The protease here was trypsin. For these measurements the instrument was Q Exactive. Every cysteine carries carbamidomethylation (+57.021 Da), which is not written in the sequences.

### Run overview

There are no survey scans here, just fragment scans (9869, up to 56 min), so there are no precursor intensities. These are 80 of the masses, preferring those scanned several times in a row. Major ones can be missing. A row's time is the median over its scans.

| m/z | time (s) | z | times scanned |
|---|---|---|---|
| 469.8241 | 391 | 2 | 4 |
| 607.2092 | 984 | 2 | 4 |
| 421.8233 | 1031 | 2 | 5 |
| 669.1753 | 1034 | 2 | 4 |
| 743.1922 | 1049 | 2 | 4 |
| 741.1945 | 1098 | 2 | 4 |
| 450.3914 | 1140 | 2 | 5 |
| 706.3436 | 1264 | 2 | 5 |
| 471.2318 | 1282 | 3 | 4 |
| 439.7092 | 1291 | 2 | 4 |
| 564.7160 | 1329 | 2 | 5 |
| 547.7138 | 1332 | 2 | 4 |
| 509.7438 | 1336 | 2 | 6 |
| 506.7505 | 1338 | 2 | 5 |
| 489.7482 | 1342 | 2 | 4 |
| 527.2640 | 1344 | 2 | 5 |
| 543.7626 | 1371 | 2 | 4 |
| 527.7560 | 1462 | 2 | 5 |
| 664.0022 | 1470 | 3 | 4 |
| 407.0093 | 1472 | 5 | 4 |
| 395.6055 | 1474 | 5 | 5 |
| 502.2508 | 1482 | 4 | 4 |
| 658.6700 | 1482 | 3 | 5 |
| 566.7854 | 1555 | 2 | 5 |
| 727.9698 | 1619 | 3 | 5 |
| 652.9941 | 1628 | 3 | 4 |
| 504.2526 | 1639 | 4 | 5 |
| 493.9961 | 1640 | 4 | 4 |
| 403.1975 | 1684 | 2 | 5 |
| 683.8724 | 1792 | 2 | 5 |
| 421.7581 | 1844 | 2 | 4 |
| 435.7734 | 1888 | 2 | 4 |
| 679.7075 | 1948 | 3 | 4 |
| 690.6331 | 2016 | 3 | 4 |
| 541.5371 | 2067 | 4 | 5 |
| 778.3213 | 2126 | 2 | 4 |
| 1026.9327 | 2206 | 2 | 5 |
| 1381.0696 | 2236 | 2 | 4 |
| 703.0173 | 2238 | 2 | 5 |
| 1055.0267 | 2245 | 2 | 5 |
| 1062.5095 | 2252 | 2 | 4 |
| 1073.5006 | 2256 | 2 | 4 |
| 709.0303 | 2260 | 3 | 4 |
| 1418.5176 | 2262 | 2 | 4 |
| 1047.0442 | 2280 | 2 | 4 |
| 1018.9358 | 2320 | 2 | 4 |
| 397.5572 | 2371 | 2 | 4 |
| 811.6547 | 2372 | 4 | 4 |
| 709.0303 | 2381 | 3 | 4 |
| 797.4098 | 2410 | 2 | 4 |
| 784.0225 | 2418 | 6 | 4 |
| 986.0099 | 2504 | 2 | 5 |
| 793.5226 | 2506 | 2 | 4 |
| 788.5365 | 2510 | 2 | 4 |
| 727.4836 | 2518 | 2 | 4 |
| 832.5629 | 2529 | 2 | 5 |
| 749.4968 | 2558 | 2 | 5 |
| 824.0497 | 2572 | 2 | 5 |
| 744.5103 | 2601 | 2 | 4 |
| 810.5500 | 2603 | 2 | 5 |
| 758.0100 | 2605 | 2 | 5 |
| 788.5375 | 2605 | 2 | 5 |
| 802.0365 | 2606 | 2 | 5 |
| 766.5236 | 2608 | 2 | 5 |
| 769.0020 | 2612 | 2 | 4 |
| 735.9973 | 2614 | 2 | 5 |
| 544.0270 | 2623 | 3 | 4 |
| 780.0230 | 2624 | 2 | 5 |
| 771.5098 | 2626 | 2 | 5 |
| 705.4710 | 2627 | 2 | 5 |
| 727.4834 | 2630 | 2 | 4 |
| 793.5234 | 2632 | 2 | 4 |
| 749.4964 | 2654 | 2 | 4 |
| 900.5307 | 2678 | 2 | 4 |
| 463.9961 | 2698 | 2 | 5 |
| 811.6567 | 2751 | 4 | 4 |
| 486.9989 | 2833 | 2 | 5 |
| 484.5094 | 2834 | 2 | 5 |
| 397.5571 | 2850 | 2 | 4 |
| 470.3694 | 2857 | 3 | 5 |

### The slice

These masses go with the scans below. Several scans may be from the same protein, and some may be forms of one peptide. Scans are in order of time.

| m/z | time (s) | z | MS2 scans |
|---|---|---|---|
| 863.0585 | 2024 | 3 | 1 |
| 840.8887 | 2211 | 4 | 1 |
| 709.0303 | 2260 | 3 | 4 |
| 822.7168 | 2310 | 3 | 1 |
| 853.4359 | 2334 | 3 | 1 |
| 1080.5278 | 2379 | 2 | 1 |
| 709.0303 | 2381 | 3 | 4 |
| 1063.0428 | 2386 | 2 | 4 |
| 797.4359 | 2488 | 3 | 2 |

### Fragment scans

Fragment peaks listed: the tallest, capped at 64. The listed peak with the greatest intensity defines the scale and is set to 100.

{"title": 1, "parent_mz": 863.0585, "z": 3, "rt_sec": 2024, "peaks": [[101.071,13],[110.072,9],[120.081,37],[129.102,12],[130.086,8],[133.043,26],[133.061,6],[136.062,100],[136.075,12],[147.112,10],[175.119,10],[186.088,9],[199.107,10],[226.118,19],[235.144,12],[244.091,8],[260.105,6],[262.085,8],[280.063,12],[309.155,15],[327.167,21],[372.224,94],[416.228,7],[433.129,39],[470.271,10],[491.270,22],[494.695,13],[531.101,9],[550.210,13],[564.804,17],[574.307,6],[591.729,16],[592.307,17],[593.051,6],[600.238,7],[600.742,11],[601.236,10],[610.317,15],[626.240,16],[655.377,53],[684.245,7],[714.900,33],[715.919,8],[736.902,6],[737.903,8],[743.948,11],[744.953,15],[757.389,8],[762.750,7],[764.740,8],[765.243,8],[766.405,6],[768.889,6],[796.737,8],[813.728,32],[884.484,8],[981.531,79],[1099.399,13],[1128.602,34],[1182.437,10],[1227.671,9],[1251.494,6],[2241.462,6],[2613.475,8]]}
Identified fragments: {"y1 +K": 147.112, "y3 +PQ": 372.224, "y6 +PSV": 655.377, "y8 +TQ": 884.484, "y9 +P": 981.531, "y9^2": 491.270, "y10 +F": 1128.602, "y10^2": 564.804, "y11 +V": 1227.671, "b5": 684.245, "y1-H2O": 129.102, "y1-NH3": 130.086, "y7-NH3": 766.405, "a2": 235.144, "internal-PTQ-H2O": 309.155, "internal-PTQ": 327.167, "internal-PTQPSV": 610.317, "imm Q": 101.071, "imm F": 120.081, "imm C(cam)": 133.043, "imm Y": 136.075}
Best candidate: VYCNM[Oxidation]ETGQTCVFPTQPSVPQK (highly likely)

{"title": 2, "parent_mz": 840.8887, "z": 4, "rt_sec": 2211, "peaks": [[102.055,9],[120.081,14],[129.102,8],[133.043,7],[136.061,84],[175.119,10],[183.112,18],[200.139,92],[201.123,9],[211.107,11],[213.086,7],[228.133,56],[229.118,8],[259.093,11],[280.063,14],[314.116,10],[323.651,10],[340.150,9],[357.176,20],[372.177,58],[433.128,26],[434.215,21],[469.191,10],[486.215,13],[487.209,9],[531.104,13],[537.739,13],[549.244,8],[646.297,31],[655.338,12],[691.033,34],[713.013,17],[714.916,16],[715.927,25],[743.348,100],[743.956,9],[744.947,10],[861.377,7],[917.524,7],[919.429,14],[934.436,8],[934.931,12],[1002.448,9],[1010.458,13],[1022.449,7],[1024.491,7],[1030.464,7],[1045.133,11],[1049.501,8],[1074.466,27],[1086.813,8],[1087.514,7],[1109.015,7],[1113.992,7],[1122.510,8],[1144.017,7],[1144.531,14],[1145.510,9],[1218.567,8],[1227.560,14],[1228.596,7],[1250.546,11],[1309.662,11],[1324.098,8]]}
Identified fragments: {"y1 +R": 175.119, "y3 +VC": 434.215, "y4 +D": 549.244, "y5 +P": 646.297, "y5^2": 323.651, "y6 +P": 743.348, "y6^2": 372.177, "y9 +PSM[Oxidation]": 1074.466, "y9^2": 537.739, "y10 +A": 1145.510, "y17^2": 934.931, "y23^2": 1324.098, "y27^3": 1045.133, "b2 +NL": 228.133, "b3 +E": 357.176, "b4 +E": 486.215, "b20^2": 1144.017, "b2-NH3": 211.107, "b3-NH3": 340.150, "b4-NH3": 469.191, "b22-NH3^2": 1227.560, "a2": 200.139, "internal-EV-CO": 201.123, "internal-PD": 213.086, "internal-EV": 229.118, "internal-EE": 259.093, "imm E": 102.055, "imm F": 120.081, "imm C(cam)": 133.043}
Best candidate: NLEEVEFCVEDKPGIHFTAAPSM[Oxidation]PPDVCR (highly likely)

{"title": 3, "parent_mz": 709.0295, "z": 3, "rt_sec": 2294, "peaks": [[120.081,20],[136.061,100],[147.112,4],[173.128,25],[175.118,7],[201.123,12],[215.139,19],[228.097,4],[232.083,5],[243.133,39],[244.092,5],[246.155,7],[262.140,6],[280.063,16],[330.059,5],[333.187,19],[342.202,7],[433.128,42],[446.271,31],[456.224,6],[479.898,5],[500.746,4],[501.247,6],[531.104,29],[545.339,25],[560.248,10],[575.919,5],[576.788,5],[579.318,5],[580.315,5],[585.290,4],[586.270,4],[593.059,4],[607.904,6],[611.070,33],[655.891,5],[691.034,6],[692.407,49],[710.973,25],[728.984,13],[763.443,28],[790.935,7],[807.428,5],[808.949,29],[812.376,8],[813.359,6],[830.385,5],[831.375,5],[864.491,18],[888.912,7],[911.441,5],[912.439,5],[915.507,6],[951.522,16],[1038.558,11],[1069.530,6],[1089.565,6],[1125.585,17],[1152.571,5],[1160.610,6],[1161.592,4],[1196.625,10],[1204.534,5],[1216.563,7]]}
Identified fragments: {"y1 +R": 175.118, "y2 +A": 246.155, "y3 +S": 333.187, "y4 +I": 446.271, "y5 +V": 545.339, "y6 +F": 692.407, "y7 +A": 763.443, "y8 +T": 864.491, "y9 +S": 951.522, "y10 +S": 1038.558, "y11 +S": 1125.585, "y12 +A": 1196.625, "b2 +IE": 243.133, "b3 +V": 342.202, "b5 +NE": 585.290, "b8 +SGT": 830.385, "b8-H2O": 812.376, "b8-NH3": 813.359, "b9-H2O": 911.441, "a2": 215.139, "internal-TV-CO": 173.128, "internal-TV": 201.123, "internal-NE": 244.092, "imm F": 120.081, "b9-H2O iso1": 912.439}
Best candidate: IEVNESGTVASSSTAFVISAR (almost certain)

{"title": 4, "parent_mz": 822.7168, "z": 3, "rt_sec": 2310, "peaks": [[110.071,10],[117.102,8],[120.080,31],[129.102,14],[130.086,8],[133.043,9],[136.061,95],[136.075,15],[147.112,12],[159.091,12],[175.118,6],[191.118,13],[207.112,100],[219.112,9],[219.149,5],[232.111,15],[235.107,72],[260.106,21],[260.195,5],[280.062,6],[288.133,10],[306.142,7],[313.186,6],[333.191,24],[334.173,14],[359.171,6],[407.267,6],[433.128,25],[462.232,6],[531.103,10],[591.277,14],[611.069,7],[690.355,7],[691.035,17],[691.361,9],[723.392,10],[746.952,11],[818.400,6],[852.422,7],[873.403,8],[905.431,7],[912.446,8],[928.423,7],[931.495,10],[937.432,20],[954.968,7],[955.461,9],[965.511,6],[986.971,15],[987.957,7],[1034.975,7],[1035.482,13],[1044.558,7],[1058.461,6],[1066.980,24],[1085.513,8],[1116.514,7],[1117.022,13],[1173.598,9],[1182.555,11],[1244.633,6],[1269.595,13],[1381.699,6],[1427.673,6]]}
Identified fragments: {"y1 +K": 147.112, "y2 +W": 333.191, "y3 +E": 462.232, "y4 +E": 591.277, "y5 +V": 690.355, "y6 +Q": 818.400, "y7 +L": 931.495, "y8 +I": 1044.558, "y9 +E": 1173.598, "y10 +A": 1244.633, "y11 +H": 1381.699, "y11^2": 691.361, "y15^2": 937.432, "y16^2 +V": 986.971, "y17^2 +C": 1066.980, "y18^2 +V": 1116.514, "b2 +SF": 235.107, "b3 +V": 334.173, "y1-H2O": 129.102, "y1-NH3": 130.086, "y15-CH4SO^2": 905.431, "y15-H2O^2": 928.423, "y16-CH4SO^2": 954.968, "y17-CH4SO^2": 1034.975, "b18-H2O^2": 1058.461, "a2": 207.112, "internal-VC-CO": 232.111, "internal-VC": 260.106, "internal-VCV": 359.171, "imm H": 110.071, "imm F": 120.080, "imm C(cam)": 133.043, "imm W": 159.091, "y16-CH4SO^2 iso1": 955.461, "y17-CH4SO^2 iso1": 1035.482, "y18^2 iso1": 1117.022}
Best candidate: SFVCVEESM[Oxidation]HAEILQVEEWK (almost certain)

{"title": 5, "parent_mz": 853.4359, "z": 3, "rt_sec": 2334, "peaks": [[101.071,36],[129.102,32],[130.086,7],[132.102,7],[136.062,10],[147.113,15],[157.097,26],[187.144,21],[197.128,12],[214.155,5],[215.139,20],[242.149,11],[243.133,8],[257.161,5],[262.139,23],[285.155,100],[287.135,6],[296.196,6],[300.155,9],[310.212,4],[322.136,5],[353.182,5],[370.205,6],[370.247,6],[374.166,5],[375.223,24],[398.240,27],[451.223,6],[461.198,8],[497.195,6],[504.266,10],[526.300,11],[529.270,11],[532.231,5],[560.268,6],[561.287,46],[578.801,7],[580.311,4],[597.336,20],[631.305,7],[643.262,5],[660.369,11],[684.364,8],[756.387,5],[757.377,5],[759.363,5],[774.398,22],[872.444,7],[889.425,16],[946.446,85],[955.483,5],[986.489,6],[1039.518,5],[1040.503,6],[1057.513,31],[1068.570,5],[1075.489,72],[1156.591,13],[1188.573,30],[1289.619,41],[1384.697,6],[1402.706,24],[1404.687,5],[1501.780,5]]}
Identified fragments: {"y1 +K": 147.113, "y2 +D": 262.139, "y3 +L": 375.223, "y4 +E": 504.266, "y5 +G": 561.287, "y7 +NV": 774.398, "y8 +D": 889.425, "y9 +G": 946.446, "y10 +E": 1075.489, "y11 +L": 1188.573, "y12 +T": 1289.619, "y13 +L": 1402.706, "y14 +V": 1501.780, "b2 +GV": 157.097, "b3 +Q": 285.155, "b4 +I": 398.240, "b5 +Q": 526.300, "b6 +A": 597.336, "b7 +S": 684.364, "b10 +SSQ": 986.489, "b12 +AV": 1156.591, "y1-NH3": 130.086, "y7-H2O": 756.387, "y7-NH3": 757.377, "y13-H2O": 1384.697, "b6-NH3": 580.311, "b11-H2O": 1039.518, "b11-NH3": 1040.503, "a2": 129.102, "a3": 257.161, "a4": 370.247, "internal-LT-CO": 187.144, "internal-LT-H2O": 197.128, "internal-QI-CO": 214.155, "internal-LT": 215.139, "internal-QI": 242.149, "internal-LE": 243.133, "internal-QAS": 287.135, "internal-LEG": 300.155, "internal-QIQ": 370.205, "internal-QASS": 374.166, "imm Q": 101.071}
Best candidate: GVQIQASSSQAVLTLEGDNVGELDK (almost certain)

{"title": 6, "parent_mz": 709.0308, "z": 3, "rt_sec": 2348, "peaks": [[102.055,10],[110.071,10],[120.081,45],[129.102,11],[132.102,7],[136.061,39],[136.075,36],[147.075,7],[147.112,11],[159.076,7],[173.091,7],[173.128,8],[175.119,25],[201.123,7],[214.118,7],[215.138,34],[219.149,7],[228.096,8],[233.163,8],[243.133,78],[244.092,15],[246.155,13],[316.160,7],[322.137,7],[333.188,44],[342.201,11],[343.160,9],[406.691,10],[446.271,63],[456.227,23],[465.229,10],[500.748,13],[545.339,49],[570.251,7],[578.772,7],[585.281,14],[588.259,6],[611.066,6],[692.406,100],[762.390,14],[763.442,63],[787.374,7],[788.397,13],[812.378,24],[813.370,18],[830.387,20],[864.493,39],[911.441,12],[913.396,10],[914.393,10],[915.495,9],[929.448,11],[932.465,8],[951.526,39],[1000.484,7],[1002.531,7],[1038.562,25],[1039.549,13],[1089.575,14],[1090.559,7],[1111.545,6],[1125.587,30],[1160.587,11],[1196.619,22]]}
Same precursor as scan 3. Recurring here: scan 3's y5, y6, y7, y8, y9, y10, y11 and y12.
Identified fragments: {"y1 +R": 175.119, "y2 +A": 246.155, "y3 +S": 333.188, "y4 +I": 446.271, "y5 +V": 545.339, "y6 +F": 692.406, "y7 +A": 763.442, "y8 +T": 864.493, "y9 +S": 951.526, "y10 +S": 1038.562, "y11 +S": 1125.587, "y12 +A": 1196.619, "b2 +IE": 243.133, "b3 +V": 342.201, "b5 +NE": 585.281, "b8 +SGT": 830.387, "b9 +V": 929.448, "b10 +A": 1000.484, "y3-NH3": 316.160, "y16-NH3^2": 762.390, "b8-H2O": 812.378, "b8-NH3": 813.370, "b9-H2O": 911.441, "a2": 215.138, "internal-GT": 159.076, "internal-TA": 173.091, "internal-TV-CO": 173.128, "internal-TV": 201.123, "internal-VN": 214.118, "internal-NE": 244.092, "internal-EVN": 343.160, "imm E": 102.055, "imm F": 120.081}
Best candidate: IEVNESGTVASSSTAFVISAR (almost certain)

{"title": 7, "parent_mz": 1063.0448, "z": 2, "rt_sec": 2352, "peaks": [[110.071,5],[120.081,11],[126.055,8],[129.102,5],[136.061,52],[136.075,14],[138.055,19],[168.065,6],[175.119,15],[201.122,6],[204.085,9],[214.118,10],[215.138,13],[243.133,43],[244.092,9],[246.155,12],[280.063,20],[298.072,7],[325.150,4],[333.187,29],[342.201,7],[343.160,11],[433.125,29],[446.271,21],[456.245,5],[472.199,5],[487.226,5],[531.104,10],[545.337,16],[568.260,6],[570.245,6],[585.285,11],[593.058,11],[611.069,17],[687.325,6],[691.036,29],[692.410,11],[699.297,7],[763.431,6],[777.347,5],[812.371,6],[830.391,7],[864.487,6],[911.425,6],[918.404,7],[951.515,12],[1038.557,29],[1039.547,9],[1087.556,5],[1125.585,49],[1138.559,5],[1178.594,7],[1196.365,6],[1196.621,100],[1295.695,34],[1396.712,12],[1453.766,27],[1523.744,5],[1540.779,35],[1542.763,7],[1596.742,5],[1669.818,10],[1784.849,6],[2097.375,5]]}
The same neutral mass as scan 6, at another charge and at about the same time. Shared peaks include that scan's y5, y6, y7, y8, y9, y10, y11 and y12.
Identified fragments: {"y1 +R": 175.119, "y2 +A": 246.155, "y3 +S": 333.187, "y4 +I": 446.271, "y5 +V": 545.337, "y6 +F": 692.410, "y7 +A": 763.431, "y8 +T": 864.487, "y9 +S": 951.515, "y10 +S": 1038.557, "y11 +S": 1125.585, "y12 +A": 1196.621, "y13 +V": 1295.695, "y15 +GT": 1453.766, "y16 +S": 1540.779, "y17 +E": 1669.818, "b2 +IE": 243.133, "b3 +V": 342.201, "b4 +N": 456.245, "b5 +E": 585.285, "b8 +SGT": 830.391, "y12-H2O": 1178.594, "y16-NH3": 1523.744, "b5-NH3": 568.260, "b8-H2O": 812.371, "a2": 215.138, "internal-TV": 201.122, "internal-VN": 214.118, "internal-NE": 244.092, "internal-EVN-H2O": 325.150, "internal-EVN": 343.160, "internal-EVNE": 472.199, "imm F": 120.081}
Best candidate: IEVNESGTVASSSTAFVISAR (almost certain)

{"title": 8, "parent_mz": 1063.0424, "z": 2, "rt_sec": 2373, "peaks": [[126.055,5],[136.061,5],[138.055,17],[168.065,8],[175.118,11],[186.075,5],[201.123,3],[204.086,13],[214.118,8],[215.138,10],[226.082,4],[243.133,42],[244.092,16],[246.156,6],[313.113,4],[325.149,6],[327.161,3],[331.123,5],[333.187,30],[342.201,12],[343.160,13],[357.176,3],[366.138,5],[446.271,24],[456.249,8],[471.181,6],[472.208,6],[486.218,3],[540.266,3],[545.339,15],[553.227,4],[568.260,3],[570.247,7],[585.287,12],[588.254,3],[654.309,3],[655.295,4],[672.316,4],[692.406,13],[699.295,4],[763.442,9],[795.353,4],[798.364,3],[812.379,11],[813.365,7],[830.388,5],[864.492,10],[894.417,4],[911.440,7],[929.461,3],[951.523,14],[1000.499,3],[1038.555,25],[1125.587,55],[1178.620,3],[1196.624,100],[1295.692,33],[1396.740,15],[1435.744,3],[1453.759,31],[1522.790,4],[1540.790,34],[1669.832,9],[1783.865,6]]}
The same neutral mass as scan 6, at another charge and at about the same time. Shared peaks include scan 6's y5, y6, y7, y8, y9, y10, y11 and y12.
Identified fragments: {"y1 +R": 175.118, "y2 +A": 246.156, "y3 +S": 333.187, "y4 +I": 446.271, "y5 +V": 545.339, "y6 +F": 692.406, "y7 +A": 763.442, "y8 +T": 864.492, "y9 +S": 951.523, "y10 +S": 1038.555, "y11 +S": 1125.587, "y12 +A": 1196.624, "y13 +V": 1295.692, "y14 +T": 1396.740, "y15 +G": 1453.759, "y16 +S": 1540.790, "y17 +E": 1669.832, "y18 +N": 1783.865, "b2 +IE": 243.133, "b3 +V": 342.201, "b5 +NE": 585.287, "b6 +S": 672.316, "b8 +GT": 830.388, "b9 +V": 929.461, "b10 +A": 1000.499, "y12-H2O": 1178.620, "y15-H2O": 1435.744, "y16-H2O": 1522.790, "b5-NH3": 568.260, "b6-H2O": 654.309, "b6-NH3": 655.295, "b8-H2O": 812.379, "b8-NH3": 813.365, "b9-H2O": 911.440, "a2": 215.138, "internal-TV": 201.123, "internal-VN": 214.118, "internal-NE-H2O": 226.082, "internal-NE": 244.092, "internal-NES-H2O": 313.113, "internal-EVN-H2O": 325.149, "internal-NES": 331.123, "internal-EVN": 343.160}
Best candidate: IEVNESGTVASSSTAFVISAR (almost certain)

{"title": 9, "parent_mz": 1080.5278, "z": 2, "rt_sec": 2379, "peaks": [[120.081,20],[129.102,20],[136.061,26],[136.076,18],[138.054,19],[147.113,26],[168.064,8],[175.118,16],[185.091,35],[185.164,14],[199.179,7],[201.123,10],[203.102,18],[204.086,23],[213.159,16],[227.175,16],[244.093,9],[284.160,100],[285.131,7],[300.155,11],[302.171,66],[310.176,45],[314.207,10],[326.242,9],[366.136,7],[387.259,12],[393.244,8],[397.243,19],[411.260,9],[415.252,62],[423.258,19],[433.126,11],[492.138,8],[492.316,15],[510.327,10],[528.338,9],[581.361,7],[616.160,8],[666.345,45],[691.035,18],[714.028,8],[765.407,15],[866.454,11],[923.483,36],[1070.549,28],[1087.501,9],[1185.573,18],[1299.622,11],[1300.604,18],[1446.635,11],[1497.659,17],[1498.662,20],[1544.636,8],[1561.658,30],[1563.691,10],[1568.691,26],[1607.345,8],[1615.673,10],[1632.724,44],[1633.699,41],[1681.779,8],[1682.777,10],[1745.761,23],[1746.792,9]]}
Identified fragments: {"y1 +K": 147.113, "y2 +Y": 310.176, "y3 +I": 423.258, "y5 +NE": 666.345, "y6 +V": 765.407, "y7 +T": 866.454, "y8 +G": 923.483, "y9 +F": 1070.549, "y10 +D": 1185.573, "y11 +N": 1299.622, "y12 +M[Oxidation]": 1446.635, "y13 +D": 1561.658, "y14 +A": 1632.724, "b2 +TT": 203.102, "b3 +V": 302.171, "b4 +L": 415.252, "b5 +L": 528.338, "y1-H2O": 129.102, "y13-NH3": 1544.636, "y14-NH3": 1615.673, "b2-H2O": 185.091, "b3-H2O": 284.160, "b4-H2O": 397.243, "b5-H2O": 510.327, "b6-H2O": 581.361, "a4": 387.259, "internal-VL-CO": 185.164, "internal-LL-CO": 199.179, "internal-TV": 201.123, "internal-VL": 213.159, "internal-LL": 227.175, "internal-NE": 244.093, "internal-LAD": 300.155, "internal-TVL": 314.207, "internal-VLL": 326.242, "internal-DM[Oxidation]ND": 492.138, "imm F": 120.081, "imm Y": 136.076}
Best candidate: TTVLLADM[Oxidation]NDFGTVNEIYK (almost certain)

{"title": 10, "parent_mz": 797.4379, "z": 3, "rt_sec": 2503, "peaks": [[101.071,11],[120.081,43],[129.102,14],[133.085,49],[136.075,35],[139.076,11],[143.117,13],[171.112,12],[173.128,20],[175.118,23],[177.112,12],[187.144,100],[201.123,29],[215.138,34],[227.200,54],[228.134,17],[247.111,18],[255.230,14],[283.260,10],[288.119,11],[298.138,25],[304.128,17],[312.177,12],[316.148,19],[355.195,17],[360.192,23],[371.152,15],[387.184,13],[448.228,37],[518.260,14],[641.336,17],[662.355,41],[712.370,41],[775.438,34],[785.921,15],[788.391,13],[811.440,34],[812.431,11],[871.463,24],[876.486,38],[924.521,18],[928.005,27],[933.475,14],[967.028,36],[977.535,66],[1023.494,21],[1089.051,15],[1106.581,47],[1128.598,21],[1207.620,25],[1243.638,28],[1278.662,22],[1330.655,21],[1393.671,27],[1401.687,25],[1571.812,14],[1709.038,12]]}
Identified fragments: {"y1 +R": 175.118, "y2 +H": 312.177, "y5 +TVE": 641.336, "y6 +A": 712.370, "y7 +V": 811.440, "y8 +I": 924.521, "y11 +N[Deamidated]GF": 1243.638, "y15": 1571.812, "y17^2 +GI": 871.463, "y18^2 +I": 928.005, "b2 +TI": 215.138, "b9": 876.486, "b3-H2O": 360.192, "b5-H2O": 518.260, "a2": 187.144, "internal-IG-CO": 143.117, "internal-IG": 171.112, "internal-TV-CO": 173.128, "internal-TV": 201.123, "internal-GIG": 228.134, "internal-LASN[Deamidated]": 387.184, "imm F": 120.081, "imm Y": 136.075}
Best candidate: TIYSAIGIGLASN[Deamidated]GFIVATVEHR (highly likely)

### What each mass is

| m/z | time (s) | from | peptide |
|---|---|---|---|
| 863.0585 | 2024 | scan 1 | VYCNM[Oxidation]ETGQTCVFPTQPSVPQK |
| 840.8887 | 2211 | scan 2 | NLEEVEFCVEDKPGIHFTAAPSM[Oxidation]PPDVCR |
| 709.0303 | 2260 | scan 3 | IEVNESGTVASSSTAFVISAR |
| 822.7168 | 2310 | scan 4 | SFVCVEESM[Oxidation]HAEILQVEEWK |
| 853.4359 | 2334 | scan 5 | GVQIQASSSQAVLTLEGDNVGELDK |
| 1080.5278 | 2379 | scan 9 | TTVLLADM[Oxidation]NDFGTVNEIYK |
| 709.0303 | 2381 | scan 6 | IEVNESGTVASSSTAFVISAR |
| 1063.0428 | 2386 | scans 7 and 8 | IEVNESGTVASSSTAFVISAR |
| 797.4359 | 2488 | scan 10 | TIYSAIGIGLASN[Deamidated]GFIVATVEHR |